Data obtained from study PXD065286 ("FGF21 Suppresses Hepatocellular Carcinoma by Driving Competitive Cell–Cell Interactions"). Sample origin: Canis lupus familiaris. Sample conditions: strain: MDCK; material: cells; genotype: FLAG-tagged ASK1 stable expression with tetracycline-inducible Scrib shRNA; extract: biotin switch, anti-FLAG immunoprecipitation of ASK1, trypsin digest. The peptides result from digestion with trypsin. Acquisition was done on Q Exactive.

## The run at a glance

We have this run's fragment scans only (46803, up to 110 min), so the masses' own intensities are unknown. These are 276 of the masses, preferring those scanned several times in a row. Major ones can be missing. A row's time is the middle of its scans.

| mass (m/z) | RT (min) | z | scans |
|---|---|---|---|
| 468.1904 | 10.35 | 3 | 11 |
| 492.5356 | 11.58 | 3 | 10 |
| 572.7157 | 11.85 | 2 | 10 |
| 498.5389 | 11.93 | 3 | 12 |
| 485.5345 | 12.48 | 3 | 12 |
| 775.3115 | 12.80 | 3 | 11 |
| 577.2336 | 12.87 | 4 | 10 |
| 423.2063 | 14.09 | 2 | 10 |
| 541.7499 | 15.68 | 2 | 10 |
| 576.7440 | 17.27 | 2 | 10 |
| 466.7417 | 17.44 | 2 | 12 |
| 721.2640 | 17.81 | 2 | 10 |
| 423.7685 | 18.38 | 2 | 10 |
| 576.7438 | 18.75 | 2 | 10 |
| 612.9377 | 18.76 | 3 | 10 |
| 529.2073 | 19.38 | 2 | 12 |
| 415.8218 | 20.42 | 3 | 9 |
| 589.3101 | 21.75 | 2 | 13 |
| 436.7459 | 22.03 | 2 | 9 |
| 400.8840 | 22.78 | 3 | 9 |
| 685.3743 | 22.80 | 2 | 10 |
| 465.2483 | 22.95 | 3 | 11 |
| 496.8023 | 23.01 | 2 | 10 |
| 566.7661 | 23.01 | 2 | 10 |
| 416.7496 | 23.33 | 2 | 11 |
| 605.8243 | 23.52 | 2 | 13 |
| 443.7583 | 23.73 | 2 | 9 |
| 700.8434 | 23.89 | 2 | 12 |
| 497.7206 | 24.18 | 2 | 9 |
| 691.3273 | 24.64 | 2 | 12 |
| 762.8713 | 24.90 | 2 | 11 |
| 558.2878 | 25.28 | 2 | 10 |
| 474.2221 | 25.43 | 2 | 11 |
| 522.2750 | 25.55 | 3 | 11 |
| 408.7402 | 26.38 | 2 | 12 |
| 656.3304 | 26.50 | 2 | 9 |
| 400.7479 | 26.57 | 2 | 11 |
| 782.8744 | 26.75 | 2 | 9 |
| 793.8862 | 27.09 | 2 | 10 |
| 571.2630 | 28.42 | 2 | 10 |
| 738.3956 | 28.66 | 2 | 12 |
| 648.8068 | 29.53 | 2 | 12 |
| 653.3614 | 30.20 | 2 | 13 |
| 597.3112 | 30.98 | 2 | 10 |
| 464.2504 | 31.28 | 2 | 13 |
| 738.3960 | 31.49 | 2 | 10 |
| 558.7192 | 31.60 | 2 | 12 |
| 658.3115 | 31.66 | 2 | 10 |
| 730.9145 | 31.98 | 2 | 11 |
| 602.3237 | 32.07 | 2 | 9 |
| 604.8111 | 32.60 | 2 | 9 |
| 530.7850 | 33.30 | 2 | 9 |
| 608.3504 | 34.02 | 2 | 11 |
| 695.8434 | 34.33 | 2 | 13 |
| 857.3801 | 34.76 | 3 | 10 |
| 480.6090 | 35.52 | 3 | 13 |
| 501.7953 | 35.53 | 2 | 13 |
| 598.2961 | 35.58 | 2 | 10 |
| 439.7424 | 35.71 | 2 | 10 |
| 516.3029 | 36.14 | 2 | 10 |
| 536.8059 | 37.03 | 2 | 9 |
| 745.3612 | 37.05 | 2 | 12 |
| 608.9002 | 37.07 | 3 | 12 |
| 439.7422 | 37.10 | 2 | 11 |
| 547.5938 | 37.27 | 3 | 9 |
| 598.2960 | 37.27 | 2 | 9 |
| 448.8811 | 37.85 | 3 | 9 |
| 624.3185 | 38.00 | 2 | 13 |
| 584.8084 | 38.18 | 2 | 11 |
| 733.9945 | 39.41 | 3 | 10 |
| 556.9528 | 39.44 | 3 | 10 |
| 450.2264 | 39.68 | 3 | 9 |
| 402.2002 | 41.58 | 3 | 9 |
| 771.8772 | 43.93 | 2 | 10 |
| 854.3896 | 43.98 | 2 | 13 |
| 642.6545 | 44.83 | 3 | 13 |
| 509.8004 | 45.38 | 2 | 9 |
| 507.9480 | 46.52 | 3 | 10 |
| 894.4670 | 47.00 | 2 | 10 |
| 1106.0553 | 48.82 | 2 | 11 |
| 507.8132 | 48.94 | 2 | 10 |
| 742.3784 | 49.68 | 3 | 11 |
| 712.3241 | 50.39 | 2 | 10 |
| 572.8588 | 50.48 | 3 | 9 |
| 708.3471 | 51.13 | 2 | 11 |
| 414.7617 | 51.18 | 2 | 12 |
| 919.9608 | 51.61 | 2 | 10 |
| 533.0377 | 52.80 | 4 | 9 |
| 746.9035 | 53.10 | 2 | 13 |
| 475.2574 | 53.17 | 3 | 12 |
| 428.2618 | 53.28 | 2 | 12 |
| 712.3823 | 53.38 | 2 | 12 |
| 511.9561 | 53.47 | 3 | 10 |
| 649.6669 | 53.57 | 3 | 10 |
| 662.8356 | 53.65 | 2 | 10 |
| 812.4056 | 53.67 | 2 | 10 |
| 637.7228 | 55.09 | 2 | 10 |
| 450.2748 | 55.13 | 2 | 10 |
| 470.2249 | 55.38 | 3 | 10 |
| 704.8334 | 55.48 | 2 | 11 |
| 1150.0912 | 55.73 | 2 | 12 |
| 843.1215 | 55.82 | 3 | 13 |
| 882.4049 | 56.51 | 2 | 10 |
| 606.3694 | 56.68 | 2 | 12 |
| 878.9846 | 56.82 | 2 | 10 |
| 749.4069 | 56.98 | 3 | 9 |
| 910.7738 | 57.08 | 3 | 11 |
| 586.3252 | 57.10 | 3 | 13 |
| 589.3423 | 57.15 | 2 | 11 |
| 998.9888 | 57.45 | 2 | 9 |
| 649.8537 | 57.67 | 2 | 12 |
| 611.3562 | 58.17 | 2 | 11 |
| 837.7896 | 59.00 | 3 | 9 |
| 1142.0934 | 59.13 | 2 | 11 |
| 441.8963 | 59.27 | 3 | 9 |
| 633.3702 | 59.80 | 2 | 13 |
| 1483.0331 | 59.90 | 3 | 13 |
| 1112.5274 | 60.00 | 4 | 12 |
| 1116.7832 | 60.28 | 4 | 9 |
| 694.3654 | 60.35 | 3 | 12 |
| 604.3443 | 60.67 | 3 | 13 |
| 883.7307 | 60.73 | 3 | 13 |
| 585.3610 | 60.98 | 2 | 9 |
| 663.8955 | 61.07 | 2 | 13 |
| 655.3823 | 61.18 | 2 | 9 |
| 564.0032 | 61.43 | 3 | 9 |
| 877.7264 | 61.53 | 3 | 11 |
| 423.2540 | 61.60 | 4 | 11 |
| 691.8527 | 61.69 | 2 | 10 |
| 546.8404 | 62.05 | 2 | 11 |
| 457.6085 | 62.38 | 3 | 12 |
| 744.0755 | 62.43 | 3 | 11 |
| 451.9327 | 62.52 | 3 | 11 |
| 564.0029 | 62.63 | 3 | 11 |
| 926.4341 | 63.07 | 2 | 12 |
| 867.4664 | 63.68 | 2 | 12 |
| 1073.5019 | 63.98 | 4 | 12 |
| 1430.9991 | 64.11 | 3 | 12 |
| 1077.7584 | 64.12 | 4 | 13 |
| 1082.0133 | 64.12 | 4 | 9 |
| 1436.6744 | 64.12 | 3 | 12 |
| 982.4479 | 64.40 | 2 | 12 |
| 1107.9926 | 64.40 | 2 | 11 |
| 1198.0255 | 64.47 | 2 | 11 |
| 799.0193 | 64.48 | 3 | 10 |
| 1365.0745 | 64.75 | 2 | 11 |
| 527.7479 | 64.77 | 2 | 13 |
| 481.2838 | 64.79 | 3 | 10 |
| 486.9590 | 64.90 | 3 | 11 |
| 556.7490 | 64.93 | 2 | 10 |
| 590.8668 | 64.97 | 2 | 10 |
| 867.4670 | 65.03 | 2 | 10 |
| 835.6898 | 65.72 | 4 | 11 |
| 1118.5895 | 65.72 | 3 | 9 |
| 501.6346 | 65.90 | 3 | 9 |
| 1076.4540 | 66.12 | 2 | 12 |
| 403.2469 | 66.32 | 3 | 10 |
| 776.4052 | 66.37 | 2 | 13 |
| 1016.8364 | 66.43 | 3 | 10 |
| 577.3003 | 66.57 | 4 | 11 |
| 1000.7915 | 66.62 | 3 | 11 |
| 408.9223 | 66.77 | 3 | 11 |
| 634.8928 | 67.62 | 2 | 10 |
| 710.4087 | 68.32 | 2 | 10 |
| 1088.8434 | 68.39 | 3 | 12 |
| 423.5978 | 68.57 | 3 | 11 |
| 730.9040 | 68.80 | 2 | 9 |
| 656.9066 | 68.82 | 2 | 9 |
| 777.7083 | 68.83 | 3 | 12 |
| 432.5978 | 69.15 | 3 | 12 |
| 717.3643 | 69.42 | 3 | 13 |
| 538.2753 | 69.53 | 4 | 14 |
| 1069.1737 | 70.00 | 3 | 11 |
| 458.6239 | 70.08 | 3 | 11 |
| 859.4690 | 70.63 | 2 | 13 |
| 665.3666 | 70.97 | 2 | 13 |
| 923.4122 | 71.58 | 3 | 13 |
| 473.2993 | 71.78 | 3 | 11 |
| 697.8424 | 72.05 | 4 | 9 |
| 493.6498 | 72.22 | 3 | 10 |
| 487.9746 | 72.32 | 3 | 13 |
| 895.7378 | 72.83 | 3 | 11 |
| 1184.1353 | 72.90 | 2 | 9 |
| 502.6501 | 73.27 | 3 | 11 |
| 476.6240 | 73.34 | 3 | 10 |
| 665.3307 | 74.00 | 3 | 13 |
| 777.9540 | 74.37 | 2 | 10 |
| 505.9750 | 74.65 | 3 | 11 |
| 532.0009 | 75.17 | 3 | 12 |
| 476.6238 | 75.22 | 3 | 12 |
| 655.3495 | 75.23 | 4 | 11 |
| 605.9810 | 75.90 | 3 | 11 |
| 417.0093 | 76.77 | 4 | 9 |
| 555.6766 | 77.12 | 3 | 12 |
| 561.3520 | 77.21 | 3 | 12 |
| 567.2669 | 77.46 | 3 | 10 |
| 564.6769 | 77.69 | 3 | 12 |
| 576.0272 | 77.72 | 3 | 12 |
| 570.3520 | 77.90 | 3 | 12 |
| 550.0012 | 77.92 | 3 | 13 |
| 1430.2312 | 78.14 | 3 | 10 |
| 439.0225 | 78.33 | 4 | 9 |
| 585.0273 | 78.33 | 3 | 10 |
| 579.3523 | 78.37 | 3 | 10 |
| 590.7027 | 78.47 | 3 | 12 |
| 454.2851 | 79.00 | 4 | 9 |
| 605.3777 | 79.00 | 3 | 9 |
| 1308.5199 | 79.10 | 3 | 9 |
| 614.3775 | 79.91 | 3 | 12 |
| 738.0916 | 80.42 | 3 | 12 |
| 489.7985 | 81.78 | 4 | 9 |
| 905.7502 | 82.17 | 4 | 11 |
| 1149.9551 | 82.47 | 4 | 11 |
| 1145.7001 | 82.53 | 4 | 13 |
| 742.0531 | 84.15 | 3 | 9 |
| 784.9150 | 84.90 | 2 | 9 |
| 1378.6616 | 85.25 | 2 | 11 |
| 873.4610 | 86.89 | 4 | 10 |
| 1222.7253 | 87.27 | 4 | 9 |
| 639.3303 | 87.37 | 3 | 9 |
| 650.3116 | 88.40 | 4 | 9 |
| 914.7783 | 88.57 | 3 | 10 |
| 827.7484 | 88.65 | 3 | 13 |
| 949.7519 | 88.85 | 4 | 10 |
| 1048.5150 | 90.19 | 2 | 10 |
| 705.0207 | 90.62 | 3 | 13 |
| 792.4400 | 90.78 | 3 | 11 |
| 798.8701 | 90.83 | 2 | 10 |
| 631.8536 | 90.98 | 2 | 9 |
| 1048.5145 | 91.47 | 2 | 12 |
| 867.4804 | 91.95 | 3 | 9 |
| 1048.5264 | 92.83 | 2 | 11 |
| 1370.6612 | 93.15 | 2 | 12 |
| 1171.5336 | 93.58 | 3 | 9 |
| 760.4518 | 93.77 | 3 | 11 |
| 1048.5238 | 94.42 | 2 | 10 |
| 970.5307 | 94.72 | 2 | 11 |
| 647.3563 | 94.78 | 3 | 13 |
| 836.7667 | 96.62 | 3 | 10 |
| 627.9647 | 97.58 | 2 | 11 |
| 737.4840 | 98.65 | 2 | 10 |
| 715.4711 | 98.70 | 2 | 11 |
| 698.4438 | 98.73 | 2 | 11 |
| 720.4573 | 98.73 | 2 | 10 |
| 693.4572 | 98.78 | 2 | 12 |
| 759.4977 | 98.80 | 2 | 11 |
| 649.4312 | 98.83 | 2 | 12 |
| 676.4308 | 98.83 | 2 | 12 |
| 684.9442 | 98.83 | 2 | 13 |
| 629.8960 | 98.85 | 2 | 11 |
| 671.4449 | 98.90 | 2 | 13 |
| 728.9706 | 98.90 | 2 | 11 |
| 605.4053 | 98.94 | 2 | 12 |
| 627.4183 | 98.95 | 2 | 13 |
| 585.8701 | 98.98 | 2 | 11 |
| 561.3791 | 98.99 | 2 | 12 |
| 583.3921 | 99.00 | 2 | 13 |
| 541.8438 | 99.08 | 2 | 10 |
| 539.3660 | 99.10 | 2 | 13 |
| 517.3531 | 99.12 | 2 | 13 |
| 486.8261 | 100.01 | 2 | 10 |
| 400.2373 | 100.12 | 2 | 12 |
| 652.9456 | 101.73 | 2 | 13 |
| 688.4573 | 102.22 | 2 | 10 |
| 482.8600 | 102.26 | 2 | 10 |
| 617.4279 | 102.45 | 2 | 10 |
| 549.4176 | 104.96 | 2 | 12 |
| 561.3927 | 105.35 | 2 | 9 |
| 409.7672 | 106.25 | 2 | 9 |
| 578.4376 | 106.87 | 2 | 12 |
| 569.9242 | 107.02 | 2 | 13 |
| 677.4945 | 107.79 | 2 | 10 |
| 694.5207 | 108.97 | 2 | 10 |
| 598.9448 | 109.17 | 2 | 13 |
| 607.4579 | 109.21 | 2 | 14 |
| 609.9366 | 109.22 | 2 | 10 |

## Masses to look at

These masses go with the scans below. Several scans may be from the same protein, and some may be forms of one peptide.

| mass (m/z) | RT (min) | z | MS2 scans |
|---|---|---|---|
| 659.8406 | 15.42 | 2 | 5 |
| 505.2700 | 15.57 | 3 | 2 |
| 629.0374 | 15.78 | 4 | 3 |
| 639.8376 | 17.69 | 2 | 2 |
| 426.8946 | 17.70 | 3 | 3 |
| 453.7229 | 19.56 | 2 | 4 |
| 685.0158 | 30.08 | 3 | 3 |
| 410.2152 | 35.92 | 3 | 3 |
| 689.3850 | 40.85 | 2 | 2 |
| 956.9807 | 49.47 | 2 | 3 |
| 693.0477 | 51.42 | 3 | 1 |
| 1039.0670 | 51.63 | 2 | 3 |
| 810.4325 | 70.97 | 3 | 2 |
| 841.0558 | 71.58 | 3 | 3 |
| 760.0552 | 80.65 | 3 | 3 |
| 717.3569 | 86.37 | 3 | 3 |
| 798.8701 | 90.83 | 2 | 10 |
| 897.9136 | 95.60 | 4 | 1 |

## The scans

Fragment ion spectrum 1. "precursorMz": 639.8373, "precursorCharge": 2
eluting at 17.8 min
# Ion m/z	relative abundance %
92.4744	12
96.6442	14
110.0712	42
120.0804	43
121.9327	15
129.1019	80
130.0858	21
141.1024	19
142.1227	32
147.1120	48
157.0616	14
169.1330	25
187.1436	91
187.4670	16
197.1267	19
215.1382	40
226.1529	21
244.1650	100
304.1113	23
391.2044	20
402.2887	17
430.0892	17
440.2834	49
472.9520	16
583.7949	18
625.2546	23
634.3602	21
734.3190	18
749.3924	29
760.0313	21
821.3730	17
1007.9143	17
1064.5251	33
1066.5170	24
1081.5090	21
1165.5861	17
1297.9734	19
Call: ITSDLDGHPVPK (0.99)
Peak assignments: Imm-H (110.0712) | y1-H2O+ (129.1019) | y1-NH3+ (130.0858) | y1+ (147.1120) | a2+ (187.1436) | b2-H2O+ (197.1267) | b2+ (215.1382) | y2-H2O+ (226.1529) | y2+ (244.1650) | internal TSD (304.1113) | internal GHPV (391.2044) | y4+ (440.2834) | y6+ (634.3602) | y7+ (749.3924) | b8-H2O+ (821.3730) | y10+ (1064.5251) | y11+ (1165.5861)

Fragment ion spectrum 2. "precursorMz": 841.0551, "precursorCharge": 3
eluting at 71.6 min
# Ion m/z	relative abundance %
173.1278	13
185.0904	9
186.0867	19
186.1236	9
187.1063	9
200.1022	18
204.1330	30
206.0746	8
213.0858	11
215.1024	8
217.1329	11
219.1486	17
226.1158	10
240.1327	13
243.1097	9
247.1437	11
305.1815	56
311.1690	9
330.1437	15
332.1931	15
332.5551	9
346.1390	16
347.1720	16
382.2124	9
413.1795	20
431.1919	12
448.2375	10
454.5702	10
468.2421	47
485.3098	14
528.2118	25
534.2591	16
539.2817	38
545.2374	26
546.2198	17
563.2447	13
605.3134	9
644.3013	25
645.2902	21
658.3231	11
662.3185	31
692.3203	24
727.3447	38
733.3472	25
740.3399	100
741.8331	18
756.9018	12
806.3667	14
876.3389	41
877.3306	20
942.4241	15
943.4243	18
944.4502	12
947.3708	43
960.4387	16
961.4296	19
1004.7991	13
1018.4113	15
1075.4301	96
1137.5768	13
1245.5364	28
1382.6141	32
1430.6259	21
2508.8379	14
Call: QAFTDVATGSLGQGLGAAC[+45.9877]GMAYTGK (0.90)
Peak assignments: internal GQ (186.0867) | y2-H2O+ (186.1236) | y2-NH3+ (187.1063) | b2+ (200.1022) | y2+ (204.1330) | internal DV (215.1024) | y4-NH3++ (226.1158) | internal GQG (243.1097) | y3+ (305.1815) | b3-NH3+ (330.1437) | b3+ (347.1720) | b4-NH3+ (431.1919) | y4+ (468.2421) | y5+ (539.2817) | b5-H2O+ (545.2374) | b5-NH3+ (546.2198) | b5+ (563.2447) | b6-H2O+ (644.3013) | b6-NH3+ (645.2902) | b6+ (662.3185) | y7+ (727.3447) | b7+ (733.3472) | y8+ (876.3389) | y9+ (947.3708) | b10-H2O+ (960.4387) | b10-NH3+ (961.4296) | y10+ (1018.4113) | y11+ (1075.4301) | y13+ (1245.5364) | y15+ (1430.6259)

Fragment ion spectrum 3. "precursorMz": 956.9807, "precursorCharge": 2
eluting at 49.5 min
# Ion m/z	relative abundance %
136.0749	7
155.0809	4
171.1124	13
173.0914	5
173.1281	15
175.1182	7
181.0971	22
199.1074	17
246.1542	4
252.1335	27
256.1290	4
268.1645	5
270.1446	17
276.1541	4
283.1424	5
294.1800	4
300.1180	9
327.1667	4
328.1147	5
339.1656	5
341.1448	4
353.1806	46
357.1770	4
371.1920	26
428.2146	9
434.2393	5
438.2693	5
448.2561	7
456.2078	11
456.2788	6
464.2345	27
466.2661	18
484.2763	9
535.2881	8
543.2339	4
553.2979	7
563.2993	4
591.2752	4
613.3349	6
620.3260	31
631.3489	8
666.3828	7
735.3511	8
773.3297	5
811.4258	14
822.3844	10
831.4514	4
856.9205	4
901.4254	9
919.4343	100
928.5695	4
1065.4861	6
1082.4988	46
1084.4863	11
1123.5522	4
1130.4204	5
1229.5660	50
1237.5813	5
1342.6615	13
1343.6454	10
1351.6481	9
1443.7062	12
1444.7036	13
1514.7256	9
Call: SIPTATIFYPSDGVSTEK (0.99)
Peak assignments: Imm-Y (136.0749) | internal TA-H2O (155.0809) | internal PT-CO (171.1124) | internal TA (173.0914) | a2+ (173.1281) | internal PT-H2O (181.0971) | internal PT (199.1074) | internal PTA-H2O (252.1335) | internal PTA (270.1446) | y2+ (276.1541) | internal PSD (300.1180) | internal PTAT (371.1920) | internal PSDGV (456.2078) | y4+ (464.2345) | internal PTATI (484.2763) | b6-H2O+ (553.2979) | y5+ (563.2993) | y6+ (620.3260) | b7-H2O+ (666.3828) | y7+ (735.3511) | y8+ (822.3844) | b8+ (831.4514) | y16++ (856.9205) | y9-H2O+ (901.4254) | y9+ (919.4343) | y10-NH3+ (1065.4861) | y10+ (1082.4988) | y11+ (1229.5660) | y12+ (1342.6615) | y13+ (1443.7062) | y13+ isotope (1444.7036) | y14+ (1514.7256)

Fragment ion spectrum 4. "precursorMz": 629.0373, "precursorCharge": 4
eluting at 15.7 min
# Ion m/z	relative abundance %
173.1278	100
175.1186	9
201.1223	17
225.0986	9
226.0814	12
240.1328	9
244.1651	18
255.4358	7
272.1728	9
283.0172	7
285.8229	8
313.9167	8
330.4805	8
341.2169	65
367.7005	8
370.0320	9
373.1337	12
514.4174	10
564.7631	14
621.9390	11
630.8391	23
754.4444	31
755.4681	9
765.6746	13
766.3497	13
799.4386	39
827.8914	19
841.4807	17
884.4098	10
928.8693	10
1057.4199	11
Call: SLENETPNKEEDC[+45.9877]HSPTSKPPK (0.90)
Peak assignments: a2+ (173.1278) | b2+ (201.1223) | internal HS (225.0986) | y2+ (244.1651) | y3+ (341.2169) | internal ENE (373.1337) | y7+ (754.4444) | y8+ (841.4807) | b16++ (928.8693)

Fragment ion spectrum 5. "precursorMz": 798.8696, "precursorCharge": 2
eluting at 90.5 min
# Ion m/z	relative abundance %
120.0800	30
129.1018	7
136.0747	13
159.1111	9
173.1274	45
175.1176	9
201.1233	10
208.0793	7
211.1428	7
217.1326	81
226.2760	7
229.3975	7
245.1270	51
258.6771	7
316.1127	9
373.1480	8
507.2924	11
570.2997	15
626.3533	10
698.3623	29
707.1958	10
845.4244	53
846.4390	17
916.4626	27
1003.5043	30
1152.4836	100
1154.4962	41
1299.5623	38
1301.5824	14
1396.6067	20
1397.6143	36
Call: TVPFC[+45.9877]SAFGAFFTR (0.90)
Peak assignments: Imm-F (120.0800) | a2+ (173.1274) | y1+ (175.1176) | b2+ (201.1233) | internal PF-CO (217.1326) | internal PF (245.1270) | y4+ (570.2997) | y6+ (698.3623) | y7+ (845.4244) | y8+ (916.4626) | y9+ (1003.5043) | y10+ (1152.4836) | y11+ (1299.5623) | y12+ (1396.6067)

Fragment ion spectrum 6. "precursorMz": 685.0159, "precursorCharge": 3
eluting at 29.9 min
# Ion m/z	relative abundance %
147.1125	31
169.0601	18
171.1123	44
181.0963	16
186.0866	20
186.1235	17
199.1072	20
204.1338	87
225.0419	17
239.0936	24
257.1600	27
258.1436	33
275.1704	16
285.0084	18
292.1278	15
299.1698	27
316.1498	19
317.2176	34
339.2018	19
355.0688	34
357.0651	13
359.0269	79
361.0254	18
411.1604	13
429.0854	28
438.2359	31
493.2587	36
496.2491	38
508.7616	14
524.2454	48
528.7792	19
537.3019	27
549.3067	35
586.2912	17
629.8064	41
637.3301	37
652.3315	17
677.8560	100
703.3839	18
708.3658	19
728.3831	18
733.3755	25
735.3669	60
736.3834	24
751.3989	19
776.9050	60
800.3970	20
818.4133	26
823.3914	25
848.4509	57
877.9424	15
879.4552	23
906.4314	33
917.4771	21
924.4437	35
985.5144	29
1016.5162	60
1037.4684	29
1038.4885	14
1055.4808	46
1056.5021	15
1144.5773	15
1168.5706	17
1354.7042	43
Call: LGQSDPTPLQHQVDVYQK (0.99)
Peak assignments: y1+ (147.1125) | b2+ (171.1123) | y2-H2O+ (257.1600) | y2-NH3+ (258.1436) | y2+ (275.1704) | b3+ (299.1698) | internal PLQ (339.2018) | y3+ (438.2359) | y8++ (508.7616) | y4+ (537.3019) | y5+ (652.3315) | y11++ (677.8560) | internal PLQHQV (703.3839) | y12++ (728.3831) | y6-H2O+ (733.3755) | y6+ (751.3989) | y13++ (776.9050) | y15++ (877.9424) | y7+ (879.4552) | y8+ (1016.5162) | y9+ (1144.5773) | y11+ (1354.7042)

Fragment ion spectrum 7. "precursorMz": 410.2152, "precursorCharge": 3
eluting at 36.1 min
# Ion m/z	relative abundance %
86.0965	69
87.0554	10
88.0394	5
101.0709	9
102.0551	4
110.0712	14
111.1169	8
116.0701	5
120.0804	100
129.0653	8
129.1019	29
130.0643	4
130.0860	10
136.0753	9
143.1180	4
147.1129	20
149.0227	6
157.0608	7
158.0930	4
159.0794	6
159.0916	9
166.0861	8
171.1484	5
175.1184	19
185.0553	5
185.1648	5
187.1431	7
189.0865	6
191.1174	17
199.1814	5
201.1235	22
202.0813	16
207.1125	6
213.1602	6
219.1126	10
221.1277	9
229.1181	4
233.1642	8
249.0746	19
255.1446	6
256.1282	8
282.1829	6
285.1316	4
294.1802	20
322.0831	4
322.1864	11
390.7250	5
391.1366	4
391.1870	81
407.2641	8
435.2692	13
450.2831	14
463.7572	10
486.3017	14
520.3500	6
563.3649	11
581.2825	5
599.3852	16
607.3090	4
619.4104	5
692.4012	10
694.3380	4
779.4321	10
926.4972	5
Call: NSTFSEIFRK (0.99)
Peak assignments: Imm-L/I (86.0965) | a1+ (87.0554) | Imm-E (102.0551) | Imm-F (120.0804) | y1-H2O+ (129.1019) | y1-NH3+ (130.0860) | y1+ (147.1129) | b2-NH3+ (185.0553) | b2+ (202.0813) | y4++ (282.1829) | y3+ (450.2831) | y7++ (463.7572) | y4+ (563.3649) | y5+ (692.4012) | y6+ (779.4321) | y7+ (926.4972)

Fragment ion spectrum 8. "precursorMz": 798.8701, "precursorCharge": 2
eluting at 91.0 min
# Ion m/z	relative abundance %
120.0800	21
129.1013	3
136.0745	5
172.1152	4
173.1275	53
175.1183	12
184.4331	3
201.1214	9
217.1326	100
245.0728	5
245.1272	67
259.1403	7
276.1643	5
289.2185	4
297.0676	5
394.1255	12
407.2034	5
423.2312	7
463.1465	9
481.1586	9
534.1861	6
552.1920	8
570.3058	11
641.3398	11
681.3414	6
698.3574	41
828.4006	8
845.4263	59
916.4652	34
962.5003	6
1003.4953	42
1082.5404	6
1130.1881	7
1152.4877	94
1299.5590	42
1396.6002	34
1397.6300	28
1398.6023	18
Same precursor as scan 5. Recurring here: scan 5's y4+, y6+, y7+, y8+, y9+, y10+, y11+ and y12+.
Call: TVPFC[+45.9877]SAFGAFFTR (0.90)
Peak assignments: Imm-F (120.0800) | a2+ (173.1275) | y1+ (175.1183) | b2+ (201.1214) | internal PF-CO (217.1326) | internal PF (245.1272) | y2-NH3+ (259.1403) | y2+ (276.1643) | internal PFC[+45.9877] (394.1255) | y3+ (423.2312) | internal PFC[+45.9877]S (481.1586) | internal PFC[+45.9877]SA (552.1920) | y4+ (570.3058) | y5+ (641.3398) | y6-NH3+ (681.3414) | y6+ (698.3574) | y7-NH3+ (828.4006) | y7+ (845.4263) | y8+ (916.4652) | y9+ (1003.4953) | y10+ (1152.4877) | y11+ (1299.5590) | y12+ (1396.6002)

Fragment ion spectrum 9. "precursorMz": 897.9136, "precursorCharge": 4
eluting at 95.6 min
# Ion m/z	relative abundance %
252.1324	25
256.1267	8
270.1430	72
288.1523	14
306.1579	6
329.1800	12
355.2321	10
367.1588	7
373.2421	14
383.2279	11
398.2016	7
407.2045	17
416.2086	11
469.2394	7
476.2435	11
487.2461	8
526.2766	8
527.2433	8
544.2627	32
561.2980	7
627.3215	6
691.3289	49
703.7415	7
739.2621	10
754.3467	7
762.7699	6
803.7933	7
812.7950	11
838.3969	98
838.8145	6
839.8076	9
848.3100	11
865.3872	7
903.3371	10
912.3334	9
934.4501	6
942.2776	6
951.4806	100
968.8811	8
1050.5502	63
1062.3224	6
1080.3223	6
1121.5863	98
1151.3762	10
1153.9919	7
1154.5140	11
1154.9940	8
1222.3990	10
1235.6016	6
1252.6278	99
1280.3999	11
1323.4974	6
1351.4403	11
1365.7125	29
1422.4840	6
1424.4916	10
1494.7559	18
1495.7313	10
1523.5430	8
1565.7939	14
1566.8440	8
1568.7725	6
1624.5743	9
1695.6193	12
Call: ISSIQATTAAGSGHPTSC[+45.9877]C[+45.9877]SAAEIMAVLFFHTMR (0.90)
Peak assignments: b3-H2O+ (270.1430) | b3+ (288.1523) | y2+ (306.1579) | internal SIQ (329.1800) | b4-H2O+ (383.2279) | y3+ (407.2045) | internal SSIQ (416.2086) | y7++ (476.2435) | y4+ (544.2627) | y9++ (561.2980) | y5+ (691.3289) | y6+ (838.3969) | y7-NH3+ (934.4501) | y7+ (951.4806) | y8+ (1050.5502) | y9+ (1121.5863) | y20++ (1153.9919) | y10-NH3+ (1235.6016) | y10+ (1252.6278) | y11+ (1365.7125) | y12+ (1494.7559) | y13+ (1565.7939)

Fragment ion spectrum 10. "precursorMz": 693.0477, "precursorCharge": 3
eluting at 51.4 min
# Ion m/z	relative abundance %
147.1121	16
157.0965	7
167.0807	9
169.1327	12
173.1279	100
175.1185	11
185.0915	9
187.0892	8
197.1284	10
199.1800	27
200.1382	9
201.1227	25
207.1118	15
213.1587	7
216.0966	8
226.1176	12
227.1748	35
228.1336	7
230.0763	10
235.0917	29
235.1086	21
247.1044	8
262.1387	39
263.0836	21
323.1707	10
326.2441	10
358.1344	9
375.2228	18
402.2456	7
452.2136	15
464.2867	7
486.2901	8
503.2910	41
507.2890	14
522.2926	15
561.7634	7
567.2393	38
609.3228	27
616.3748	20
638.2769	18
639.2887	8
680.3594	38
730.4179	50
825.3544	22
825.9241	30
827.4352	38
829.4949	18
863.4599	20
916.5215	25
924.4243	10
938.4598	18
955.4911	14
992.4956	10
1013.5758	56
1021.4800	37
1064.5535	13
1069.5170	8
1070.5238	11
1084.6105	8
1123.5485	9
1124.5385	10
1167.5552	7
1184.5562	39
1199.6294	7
Call: ILVTPPQEDAPSVNITNIR (0.99)
Peak assignments: y1+ (175.1185) | a2+ (199.1800) | b2+ (227.1748) | internal PPQ (323.1707) | b3+ (326.2441) | y3+ (402.2456) | internal PPQE (452.2136) | y4+ (503.2910) | y9++ (507.2890) | internal PPQED (567.2393) | y5+ (616.3748) | internal PPQEDA (638.2769) | y6+ (730.4179) | y15++ (825.9241) | y7+ (829.4949) | y8+ (916.5215) | y9+ (1013.5758) | b10+ (1064.5535) | y10+ (1084.6105) | y11+ (1199.6294)
Further peaks fit a co-eluting peptide: SLNNQFASFIDK (2+), giving y1+ (147.1121) | b2+ (201.1227) | y2+ (262.1387) | y3+ (375.2228) | y4+ (522.2926) | y5+ (609.3228) | y6+ (680.3594) | y8+ (955.4911)

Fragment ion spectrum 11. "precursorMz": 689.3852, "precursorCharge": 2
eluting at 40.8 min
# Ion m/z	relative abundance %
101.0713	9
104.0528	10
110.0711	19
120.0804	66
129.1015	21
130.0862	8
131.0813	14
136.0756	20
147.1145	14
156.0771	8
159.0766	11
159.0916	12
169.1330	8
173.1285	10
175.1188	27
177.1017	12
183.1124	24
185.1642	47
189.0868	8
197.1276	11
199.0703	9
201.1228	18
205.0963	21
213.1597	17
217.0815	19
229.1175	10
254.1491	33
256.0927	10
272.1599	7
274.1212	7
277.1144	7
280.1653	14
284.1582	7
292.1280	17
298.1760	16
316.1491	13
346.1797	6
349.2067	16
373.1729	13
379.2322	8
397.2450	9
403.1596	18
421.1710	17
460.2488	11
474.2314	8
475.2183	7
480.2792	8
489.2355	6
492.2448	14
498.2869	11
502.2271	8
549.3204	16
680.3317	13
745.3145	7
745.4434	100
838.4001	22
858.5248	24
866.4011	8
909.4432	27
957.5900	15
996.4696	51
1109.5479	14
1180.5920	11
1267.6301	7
Call: FGSEVIPVTVTTK (0.99)
Peak assignments: Imm-F (120.0804) | y1-H2O+ (129.1015) | y1-NH3+ (130.0862) | y1+ (147.1145) | a2+ (177.1017) | b2+ (205.0963) | b3-H2O+ (274.1212) | internal PVT-H2O (280.1653) | b3+ (292.1280) | internal PVT (298.1760) | internal SEV (316.1491) | y3+ (349.2067) | internal GSEV (373.1729) | internal PVTV (397.2450) | b4-H2O+ (403.1596) | b4+ (421.1710) | internal PVTVT (498.2869) | b5-H2O+ (502.2271) | y5+ (549.3204) | y7+ (745.4434) | y8+ (858.5248) | y9+ (957.5900)

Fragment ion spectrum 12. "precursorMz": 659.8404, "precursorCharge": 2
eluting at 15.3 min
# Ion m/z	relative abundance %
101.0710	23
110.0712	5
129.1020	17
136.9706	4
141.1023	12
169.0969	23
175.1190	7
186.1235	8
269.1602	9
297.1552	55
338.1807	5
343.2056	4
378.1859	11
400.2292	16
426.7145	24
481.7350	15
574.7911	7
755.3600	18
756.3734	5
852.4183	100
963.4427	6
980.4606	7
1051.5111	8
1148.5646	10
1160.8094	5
Call: AVPAQPPEEGPAR (0.99)
Peak assignments: Imm-Q (101.0710) | internal PA-CO (141.1023) | internal PA (169.0969) | y1+ (175.1190) | internal PAQ (297.1552) | y3+ (343.2056) | y7++ (378.1859) | y4+ (400.2292) | y8++ (426.7145) | y9-H2O++ (481.7350) | y11++ (574.7911) | y7+ (755.3600) | y8+ (852.4183) | y9-NH3+ (963.4427) | y9+ (980.4606) | y10+ (1051.5111) | y11+ (1148.5646)

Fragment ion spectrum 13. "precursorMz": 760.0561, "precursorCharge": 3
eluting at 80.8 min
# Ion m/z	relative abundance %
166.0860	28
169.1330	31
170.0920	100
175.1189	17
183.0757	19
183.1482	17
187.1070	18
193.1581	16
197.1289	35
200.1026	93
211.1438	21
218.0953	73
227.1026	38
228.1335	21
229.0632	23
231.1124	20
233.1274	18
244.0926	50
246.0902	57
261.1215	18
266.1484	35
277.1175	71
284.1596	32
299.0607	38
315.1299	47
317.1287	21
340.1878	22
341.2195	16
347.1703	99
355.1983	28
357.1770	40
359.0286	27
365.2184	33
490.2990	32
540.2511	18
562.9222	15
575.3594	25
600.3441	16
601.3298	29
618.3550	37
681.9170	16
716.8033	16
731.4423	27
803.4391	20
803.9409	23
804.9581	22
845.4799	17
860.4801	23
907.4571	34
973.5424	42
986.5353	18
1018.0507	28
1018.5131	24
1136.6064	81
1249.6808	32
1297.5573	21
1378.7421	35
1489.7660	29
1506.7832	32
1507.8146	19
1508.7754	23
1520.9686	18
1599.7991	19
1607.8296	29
Call: NMADQIVQEIYNQIQSQKK (0.99)
Peak assignments: a2+ (218.0953) | b2-NH3+ (229.0632) | b2+ (246.0902) | internal ADQ (315.1299) | b3+ (317.1287) | internal QIV (341.2195) | internal DQI (357.1770) | y4+ (490.2990) | y5-H2O+ (600.3441) | y5-NH3+ (601.3298) | y5+ (618.3550) | y6+ (731.4423) | y13++ (803.4391) | y13++ isotope (803.9409) | y8+ (973.5424) | y9+ (1136.6064) | y10+ (1249.6808) | y11+ (1378.7421) | y12-NH3+ (1489.7660) | y12+ (1506.7832)

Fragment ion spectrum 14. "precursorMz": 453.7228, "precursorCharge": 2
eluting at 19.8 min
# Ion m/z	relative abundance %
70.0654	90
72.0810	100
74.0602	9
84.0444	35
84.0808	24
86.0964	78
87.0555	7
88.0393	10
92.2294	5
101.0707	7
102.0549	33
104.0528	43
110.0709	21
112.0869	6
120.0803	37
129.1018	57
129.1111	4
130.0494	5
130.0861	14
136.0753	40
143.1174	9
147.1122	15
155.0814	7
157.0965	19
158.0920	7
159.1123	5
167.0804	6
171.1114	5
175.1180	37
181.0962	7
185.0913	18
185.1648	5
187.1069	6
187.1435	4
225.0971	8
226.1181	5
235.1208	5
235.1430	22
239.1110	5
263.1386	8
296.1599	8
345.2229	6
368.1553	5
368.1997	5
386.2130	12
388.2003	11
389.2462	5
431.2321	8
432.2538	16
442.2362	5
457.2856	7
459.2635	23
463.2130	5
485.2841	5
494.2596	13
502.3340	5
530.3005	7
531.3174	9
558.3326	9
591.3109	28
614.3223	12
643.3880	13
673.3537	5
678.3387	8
Call: MPSPPSYK (0.99)
Peak assignments: Imm-P (70.0654) | Imm-K-NH3 (84.0808) | Imm-M (104.0528) | y1-H2O+ (129.1018) | y1-NH3+ (130.0861) | Imm-Y (136.0753) | y1+ (147.1122) | y5++ (296.1599) | y7++ (388.2003) | y4+ (494.2596) | y5+ (591.3109) | y6+ (678.3387)

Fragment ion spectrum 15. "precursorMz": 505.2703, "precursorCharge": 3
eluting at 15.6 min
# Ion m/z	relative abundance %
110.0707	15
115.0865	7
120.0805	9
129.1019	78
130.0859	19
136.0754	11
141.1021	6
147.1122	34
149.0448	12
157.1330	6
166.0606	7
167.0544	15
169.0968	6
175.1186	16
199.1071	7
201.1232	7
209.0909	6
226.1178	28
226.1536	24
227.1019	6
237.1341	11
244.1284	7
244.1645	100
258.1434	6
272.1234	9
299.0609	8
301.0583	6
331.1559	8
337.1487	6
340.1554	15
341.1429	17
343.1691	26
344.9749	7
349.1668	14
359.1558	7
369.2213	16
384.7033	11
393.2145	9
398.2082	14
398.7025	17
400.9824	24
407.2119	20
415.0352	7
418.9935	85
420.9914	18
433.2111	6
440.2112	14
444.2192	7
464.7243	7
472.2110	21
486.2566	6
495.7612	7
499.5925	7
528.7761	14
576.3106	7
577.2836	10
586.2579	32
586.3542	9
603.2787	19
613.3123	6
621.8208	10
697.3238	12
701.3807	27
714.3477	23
Call: RADENKVDGVSVPK (0.99)
Peak assignments: y1-H2O+ (129.1019) | y1-NH3+ (130.0859) | y1+ (147.1122) | internal GVS-H2O (226.1178) | y2-H2O+ (226.1536) | internal GVS (244.1284) | y2+ (244.1645) | internal VDG (272.1234) | b3+ (343.1691) | b6-NH3++ (349.1668) | internal DGVS (359.1558) | b7-H2O++ (398.2082) | b7-NH3++ (398.7025) | b7++ (407.2119) | a4+ (444.2192) | b8++ (464.7243) | b4+ (472.2110) | parent-NH3+++ (499.5925) | b11-H2O++ (577.2836) | b5+ (586.2579) | y6+ (586.3542) | b6-NH3+ (697.3238) | y7+ (701.3807) | b6+ (714.3477)

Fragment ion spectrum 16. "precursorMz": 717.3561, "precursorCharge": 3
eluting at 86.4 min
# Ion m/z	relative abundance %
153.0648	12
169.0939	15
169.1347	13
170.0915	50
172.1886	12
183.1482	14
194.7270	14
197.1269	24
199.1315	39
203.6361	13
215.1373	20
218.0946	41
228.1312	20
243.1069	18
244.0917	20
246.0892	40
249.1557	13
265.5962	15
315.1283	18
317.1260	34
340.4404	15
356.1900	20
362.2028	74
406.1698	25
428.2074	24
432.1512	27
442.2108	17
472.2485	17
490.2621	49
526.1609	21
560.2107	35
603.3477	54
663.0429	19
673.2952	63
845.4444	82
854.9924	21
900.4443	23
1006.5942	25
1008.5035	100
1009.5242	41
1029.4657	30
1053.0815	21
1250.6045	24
Relative to scan 13, this peptide measures about 128.10 Da lighter. Recurring here: that scan's b2+ and b3+. Moved by the same mass: scan 13's y4+ to 362.2028 (y3+ here), y5+ to 490.2621 (y4+ here), y6+ to 603.3477 (y5+ here), y8+ to 845.4444 (y7+ here), y9+ to 1008.5035 (y8+ here).
Call: NMADQIVQEIYNQIQSQK (0.99)
Peak assignments: a2+ (218.0946) | internal VQ (228.1312) | internal NQ (243.1069) | internal DQ (244.0917) | b2+ (246.0892) | internal ADQ (315.1283) | b3+ (317.1260) | internal NQI (356.1900) | y3+ (362.2028) | internal YNQ (406.1698) | b4+ (432.1512) | y4-H2O+ (472.2485) | y4+ (490.2621) | b5+ (560.2107) | y5+ (603.3477) | b6+ (673.2952) | y7+ (845.4444) | y8+ (1008.5035) | b9+ (1029.4657)

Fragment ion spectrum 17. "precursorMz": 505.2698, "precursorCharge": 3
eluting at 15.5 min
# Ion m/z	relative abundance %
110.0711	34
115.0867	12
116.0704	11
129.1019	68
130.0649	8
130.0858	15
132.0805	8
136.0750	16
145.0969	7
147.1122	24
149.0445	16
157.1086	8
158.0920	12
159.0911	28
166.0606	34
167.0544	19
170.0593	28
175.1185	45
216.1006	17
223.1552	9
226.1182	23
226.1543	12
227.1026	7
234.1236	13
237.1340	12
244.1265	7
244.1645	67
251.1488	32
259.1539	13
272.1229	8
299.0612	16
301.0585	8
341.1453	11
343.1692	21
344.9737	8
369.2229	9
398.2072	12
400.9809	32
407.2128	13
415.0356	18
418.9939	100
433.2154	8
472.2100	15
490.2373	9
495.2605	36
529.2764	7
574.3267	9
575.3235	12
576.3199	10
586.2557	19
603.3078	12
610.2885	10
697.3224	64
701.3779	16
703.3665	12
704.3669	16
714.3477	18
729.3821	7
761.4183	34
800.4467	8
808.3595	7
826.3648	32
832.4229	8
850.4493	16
The same precursor as scan 15 and at about the same time. The peaks in common include scan 15's b3+, b4+, b5+, b6+, b7++, y1+, y2+ and y7+.
Call: RADENKVDGVSVPK (0.99)
Peak assignments: y1-H2O+ (129.1019) | y1-NH3+ (130.0858) | y1+ (147.1122) | internal GVS-H2O (226.1182) | y2-H2O+ (226.1543) | internal GVS (244.1265) | y2+ (244.1645) | internal VDG (272.1229) | b3+ (343.1692) | b7-H2O++ (398.2072) | b7++ (407.2128) | b4+ (472.2100) | b5+ (586.2557) | b6-NH3+ (697.3224) | y7+ (701.3779) | b6+ (714.3477) | y8+ (800.4467)

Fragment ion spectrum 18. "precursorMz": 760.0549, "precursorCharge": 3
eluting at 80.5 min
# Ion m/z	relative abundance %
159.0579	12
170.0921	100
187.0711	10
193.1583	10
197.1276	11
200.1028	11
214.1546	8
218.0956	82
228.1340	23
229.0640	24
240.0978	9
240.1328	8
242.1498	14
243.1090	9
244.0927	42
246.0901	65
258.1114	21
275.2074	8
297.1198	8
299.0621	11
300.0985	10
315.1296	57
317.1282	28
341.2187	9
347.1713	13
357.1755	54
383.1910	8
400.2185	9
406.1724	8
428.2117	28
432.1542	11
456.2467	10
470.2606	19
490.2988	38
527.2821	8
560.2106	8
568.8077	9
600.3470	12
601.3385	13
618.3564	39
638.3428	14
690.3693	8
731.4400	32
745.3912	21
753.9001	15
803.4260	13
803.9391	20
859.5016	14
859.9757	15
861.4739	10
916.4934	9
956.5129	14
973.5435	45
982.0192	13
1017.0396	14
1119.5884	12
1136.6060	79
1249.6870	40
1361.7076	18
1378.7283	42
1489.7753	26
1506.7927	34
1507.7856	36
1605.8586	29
Same precursor as scan 13 and at about the same time. Shared peaks include scan 13's y5+, y6+, y8+, y9+, y10+, y11+, y12+ and y13++.
Call: NMADQIVQEIYNQIQSQKK (0.99)
Peak assignments: internal AD (187.0711) | internal QI-CO (214.1546) | a2+ (218.0956) | internal VQ (228.1340) | b2-NH3+ (229.0640) | internal QI (242.1498) | internal NQ (243.1090) | internal DQ (244.0927) | b2+ (246.0901) | y2+ (275.2074) | b3-NH3+ (300.0985) | internal ADQ (315.1296) | b3+ (317.1282) | internal QIV (341.2187) | internal DQI (357.1755) | internal YNQ (406.1724) | internal ADQI (428.2117) | b4+ (432.1542) | internal DQIV (456.2467) | internal IVQE (470.2606) | y4+ (490.2988) | b5+ (560.2106) | y9++ (568.8077) | y5-H2O+ (600.3470) | y5+ (618.3564) | y6+ (731.4400) | y12-NH3++ (745.3912) | y12++ (753.9001) | y13++ (803.4260) | y7+ (859.5016) | y14++ (859.9757) | y8-NH3+ (956.5129) | y8+ (973.5435) | y17++ (1017.0396) | y9-NH3+ (1119.5884) | y9+ (1136.6060) | y10+ (1249.6870) | y11-NH3+ (1361.7076) | y11+ (1378.7283) | y12-NH3+ (1489.7753) | y12+ (1506.7927) | y12+ isotope (1507.7856) | y13+ (1605.8586)

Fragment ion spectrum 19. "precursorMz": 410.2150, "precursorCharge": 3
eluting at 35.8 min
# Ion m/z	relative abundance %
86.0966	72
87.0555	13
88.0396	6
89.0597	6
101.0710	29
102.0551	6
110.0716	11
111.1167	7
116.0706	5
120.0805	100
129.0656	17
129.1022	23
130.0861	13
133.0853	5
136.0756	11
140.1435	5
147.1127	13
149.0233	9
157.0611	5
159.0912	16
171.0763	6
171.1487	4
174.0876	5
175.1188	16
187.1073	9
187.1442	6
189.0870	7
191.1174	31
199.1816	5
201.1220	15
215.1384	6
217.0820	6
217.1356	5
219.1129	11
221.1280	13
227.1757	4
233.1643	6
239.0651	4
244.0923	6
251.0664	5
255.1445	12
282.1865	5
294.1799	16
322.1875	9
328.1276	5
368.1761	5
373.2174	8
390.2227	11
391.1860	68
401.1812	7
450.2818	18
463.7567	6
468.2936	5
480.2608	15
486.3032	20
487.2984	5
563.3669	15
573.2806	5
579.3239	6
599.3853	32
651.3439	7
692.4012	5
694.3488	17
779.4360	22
The same precursor as scan 7 and at about the same time. Shared peaks include scan 7's y1+, y3+, y4+, y4++, y5+, y6+ and y7++.
Call: NSTFSEIFRK (0.99)
Peak assignments: Imm-L/I (86.0966) | a1+ (87.0555) | Imm-E (102.0551) | Imm-F (120.0805) | y1-H2O+ (129.1022) | y1-NH3+ (130.0861) | y1+ (147.1127) | a2+ (174.0876) | y4++ (282.1865) | y6++ (390.2227) | y3+ (450.2818) | y7++ (463.7567) | y4+ (563.3669) | y5+ (692.4012) | y6+ (779.4360)

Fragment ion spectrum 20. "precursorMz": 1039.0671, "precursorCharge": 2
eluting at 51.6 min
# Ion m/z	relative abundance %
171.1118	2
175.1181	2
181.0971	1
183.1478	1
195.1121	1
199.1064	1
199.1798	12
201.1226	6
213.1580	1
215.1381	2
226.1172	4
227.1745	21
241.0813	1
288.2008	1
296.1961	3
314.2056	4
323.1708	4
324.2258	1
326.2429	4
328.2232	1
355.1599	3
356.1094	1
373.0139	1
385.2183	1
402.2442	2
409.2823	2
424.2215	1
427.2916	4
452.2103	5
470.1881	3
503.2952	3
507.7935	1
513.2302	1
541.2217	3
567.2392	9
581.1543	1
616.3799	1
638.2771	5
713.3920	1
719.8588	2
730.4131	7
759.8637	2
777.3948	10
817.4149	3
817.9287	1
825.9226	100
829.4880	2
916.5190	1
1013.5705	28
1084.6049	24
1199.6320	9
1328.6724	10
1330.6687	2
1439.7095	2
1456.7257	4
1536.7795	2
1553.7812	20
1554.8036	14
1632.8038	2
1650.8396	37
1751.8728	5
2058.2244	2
The same neutral mass as scan 10, in a different charge state and at about the same time. The peaks in common include that scan's y5+, y6+, y7+, y8+, y9+, y10+, y11+ and y15++.
Call: ILVTPPQEDAPSVNITNIR (0.99)
Peak assignments: internal TP-CO (171.1118) | y1+ (175.1181) | internal TP-H2O (181.0971) | internal PP (195.1121) | internal TP (199.1064) | a2+ (199.1798) | internal VT (201.1226) | internal LV (213.1580) | internal IT (215.1381) | internal PQ (226.1172) | b2+ (227.1745) | y2+ (288.2008) | internal LVT-H2O (296.1961) | internal LVT (314.2056) | internal PPQ (323.1708) | b3+ (326.2429) | internal PQE (355.1599) | y3-NH3+ (385.2183) | y3+ (402.2442) | b4-H2O+ (409.2823) | b4+ (427.2916) | internal PPQE (452.2103) | internal PQED (470.1881) | y4+ (503.2952) | internal PQEDA (541.2217) | internal PPQED (567.2392) | y5+ (616.3799) | internal PPQEDA (638.2771) | y6-NH3+ (713.3920) | y13-H2O++ (719.8588) | y6+ (730.4131) | y14++ (777.3948) | y15-NH3++ (817.4149) | y15++ (825.9226) | y7+ (829.4880) | y8+ (916.5190) | y9+ (1013.5705) | y10+ (1084.6049) | y11+ (1199.6320) | y12+ (1328.6724) | b13-NH3+ (1330.6687) | y13-NH3+ (1439.7095) | y13+ (1456.7257) | y14+ (1553.7812) | y15+ (1650.8396) | y16+ (1751.8728)

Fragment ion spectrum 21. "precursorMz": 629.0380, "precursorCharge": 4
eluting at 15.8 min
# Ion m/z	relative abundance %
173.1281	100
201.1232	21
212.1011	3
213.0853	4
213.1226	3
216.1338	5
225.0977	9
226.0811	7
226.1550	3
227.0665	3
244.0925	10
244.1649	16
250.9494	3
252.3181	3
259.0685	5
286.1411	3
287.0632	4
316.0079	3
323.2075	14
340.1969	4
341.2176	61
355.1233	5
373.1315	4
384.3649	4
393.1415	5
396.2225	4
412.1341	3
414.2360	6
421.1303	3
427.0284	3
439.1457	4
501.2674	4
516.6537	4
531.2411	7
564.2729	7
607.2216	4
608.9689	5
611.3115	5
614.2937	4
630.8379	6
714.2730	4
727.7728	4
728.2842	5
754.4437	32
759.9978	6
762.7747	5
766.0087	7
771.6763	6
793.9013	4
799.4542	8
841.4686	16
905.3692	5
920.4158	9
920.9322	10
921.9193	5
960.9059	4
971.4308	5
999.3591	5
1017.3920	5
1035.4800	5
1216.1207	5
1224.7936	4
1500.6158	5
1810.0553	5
The same precursor as scan 4 and at about the same time. Shared peaks include scan 4's b2+, y2+, y3+, y7+ and y8+.
Call: SLENETPNKEEDC[+45.9877]HSPTSKPPK (0.90)
Peak assignments: a2+ (173.1281) | b2+ (201.1232) | internal PN (212.1011) | internal SK (216.1338) | internal HS (225.0977) | internal EN-H2O (226.0811) | y2-H2O+ (226.1550) | internal EN (244.0925) | y2+ (244.1649) | internal C[+45.9877]H-CO (259.0685) | internal SPT (286.1411) | internal C[+45.9877]H (287.0632) | y3-H2O+ (323.2075) | internal PNK (340.1969) | y3+ (341.2176) | internal ENE-H2O (355.1233) | internal ENE (373.1315) | internal PTSK (414.2360) | y10++ (564.2729) | y7+ (754.4437) | y20+++ (771.6763) | y8+ (841.4686) | y16++ (920.4158) | y18++ (1035.4800) | y13+ (1500.6158)

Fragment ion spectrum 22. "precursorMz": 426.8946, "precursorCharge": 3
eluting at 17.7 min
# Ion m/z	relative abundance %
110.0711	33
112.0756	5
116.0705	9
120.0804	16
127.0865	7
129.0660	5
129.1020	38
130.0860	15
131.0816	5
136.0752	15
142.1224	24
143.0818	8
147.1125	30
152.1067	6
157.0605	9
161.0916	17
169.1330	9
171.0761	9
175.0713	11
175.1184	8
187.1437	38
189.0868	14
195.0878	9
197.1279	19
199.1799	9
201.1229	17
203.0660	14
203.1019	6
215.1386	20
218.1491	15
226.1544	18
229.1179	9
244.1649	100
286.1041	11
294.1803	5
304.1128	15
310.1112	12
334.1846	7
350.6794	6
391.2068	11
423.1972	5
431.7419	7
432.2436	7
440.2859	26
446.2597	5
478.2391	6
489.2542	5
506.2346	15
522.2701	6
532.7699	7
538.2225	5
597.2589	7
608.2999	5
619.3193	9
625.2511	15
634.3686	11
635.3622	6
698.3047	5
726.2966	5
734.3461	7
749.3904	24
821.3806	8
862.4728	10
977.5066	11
The same neutral mass as scan 1, at another charge and at about the same time. The peaks in common include that scan's b2+, y1+, y2+, y4+, y6+ and y7+.
Call: ITSDLDGHPVPK (0.99)
Peak assignments: Imm-H (110.0711) | y1-H2O+ (129.1020) | y1-NH3+ (130.0860) | y1+ (147.1125) | internal TS-CO (161.0916) | internal TS-H2O (171.0761) | internal SD-CO (175.0713) | a2+ (187.1437) | internal TS (189.0868) | internal GH (195.0878) | b2-H2O+ (197.1279) | internal DL-CO (201.1229) | internal SD (203.0660) | b2+ (215.1386) | y2-H2O+ (226.1544) | internal DL (229.1179) | y2+ (244.1649) | internal TSD-H2O (286.1041) | internal PVP (294.1803) | internal TSD (304.1128) | internal DGH (310.1112) | internal HPV (334.1846) | internal GHPV (391.2068) | internal LDGH (423.1972) | y8++ (431.7419) | y8++ isotope (432.2436) | y4+ (440.2859) | y9++ (489.2542) | y10++ (532.7699) | y6+ (634.3686) | y7+ (749.3904) | b8-H2O+ (821.3806) | y8+ (862.4728) | y9+ (977.5066)

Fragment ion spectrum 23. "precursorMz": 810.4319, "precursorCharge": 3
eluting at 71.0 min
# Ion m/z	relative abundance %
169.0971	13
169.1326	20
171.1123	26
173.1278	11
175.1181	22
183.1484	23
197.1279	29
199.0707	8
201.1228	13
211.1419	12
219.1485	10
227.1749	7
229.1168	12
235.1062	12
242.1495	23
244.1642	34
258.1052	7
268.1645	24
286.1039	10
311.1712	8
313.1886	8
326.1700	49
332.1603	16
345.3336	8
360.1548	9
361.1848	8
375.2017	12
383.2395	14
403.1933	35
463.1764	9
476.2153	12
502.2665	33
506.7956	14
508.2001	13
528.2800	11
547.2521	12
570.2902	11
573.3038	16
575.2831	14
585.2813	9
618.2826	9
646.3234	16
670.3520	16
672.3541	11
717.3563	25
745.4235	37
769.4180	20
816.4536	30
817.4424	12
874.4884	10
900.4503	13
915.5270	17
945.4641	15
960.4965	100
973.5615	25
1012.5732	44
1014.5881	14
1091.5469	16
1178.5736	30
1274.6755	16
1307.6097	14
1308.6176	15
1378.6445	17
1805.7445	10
Call: VAAFADAAVEPIDFPVAPAYAVPK (0.99)
Peak assignments: b2+ (171.1123) | b3+ (242.1495) | y2+ (244.1642) | internal PVA (268.1645) | internal VEP (326.1700) | internal PAY (332.1603) | internal DFP (360.1548) | internal AAFA (361.1848) | internal PAYAV (502.2665) | y10++ (506.7956) | internal PIDFP (570.2902) | b6+ (575.2831) | b7+ (646.3234) | b8+ (717.3563) | y7+ (745.4235) | y8+ (816.4536) | y9+ (915.5270) | b10+ (945.4641) | y10+ (1012.5732) | y12+ (1274.6755)

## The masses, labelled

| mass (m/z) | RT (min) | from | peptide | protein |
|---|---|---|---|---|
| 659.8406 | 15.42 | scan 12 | AVPAQPPEEGPAR | EIF4B |
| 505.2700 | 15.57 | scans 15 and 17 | RADENKVDGVSVPK | EIF4B |
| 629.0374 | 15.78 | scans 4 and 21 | SLENETPNKEEDC[+45.9877]HSPTSKPPK | EIF4B |
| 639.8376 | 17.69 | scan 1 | ITSDLDGHPVPK | TKT |
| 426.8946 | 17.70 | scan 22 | ITSDLDGHPVPK | TKT |
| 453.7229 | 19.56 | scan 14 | MPSPPSYK | TKT |
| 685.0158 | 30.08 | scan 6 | LGQSDPTPLQHQVDVYQK | TKT |
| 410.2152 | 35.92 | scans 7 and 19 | NSTFSEIFRK | TKT |
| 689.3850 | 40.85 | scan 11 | FGSEVIPVTVTTK | ACAT1 |
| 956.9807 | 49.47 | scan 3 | SIPTATIFYPSDGVSTEK | TKT |
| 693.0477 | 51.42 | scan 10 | ILVTPPQEDAPSVNITNIR | TKT |
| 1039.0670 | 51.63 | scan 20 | ILVTPPQEDAPSVNITNIR | TKT |
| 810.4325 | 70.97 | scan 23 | VAAFADAAVEPIDFPVAPAYAVPK | ACAT1 |
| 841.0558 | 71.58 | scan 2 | QAFTDVATGSLGQGLGAAC[+45.9877]GMAYTGK | TKT |
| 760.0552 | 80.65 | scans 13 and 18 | NMADQIVQEIYNQIQSQKK | TKT |
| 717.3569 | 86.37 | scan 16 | NMADQIVQEIYNQIQSQK | TKT |
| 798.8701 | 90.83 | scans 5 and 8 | TVPFC[+45.9877]SAFGAFFTR | TKT |
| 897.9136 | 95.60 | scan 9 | ISSIQATTAAGSGHPTSC[+45.9877]C[+45.9877]SAAEIMAVLFFHTMR | TKT |

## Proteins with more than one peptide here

- Scans 1, 2, 3, 5, 6, 7, 8, 9, 10, 13, 14, 16, 18, 19, 20 and 22: 11 peptides of Transketolase (TKT, A0A8I3Q4Y1). These scans cover residues 76-109, 155-192, 239-256, 317-362, 396-405, 434-447 and 491-508 of its 675 residues.
- Scans 4, 12, 15, 17 and 21: 3 peptides of Eukaryotic translation initiation factor 4B (EIF4B, A0A8P0SCF6). These scans cover residues 450-471 and 517-543 of its 617 residues.
- Scans 11 and 23: 2 peptides of Acetyl-CoA acetyltransferase, mitochondrial (ACAT1, A0A8C0YWR8). These scans cover residues 237-249 and 318-341 of its 433 residues.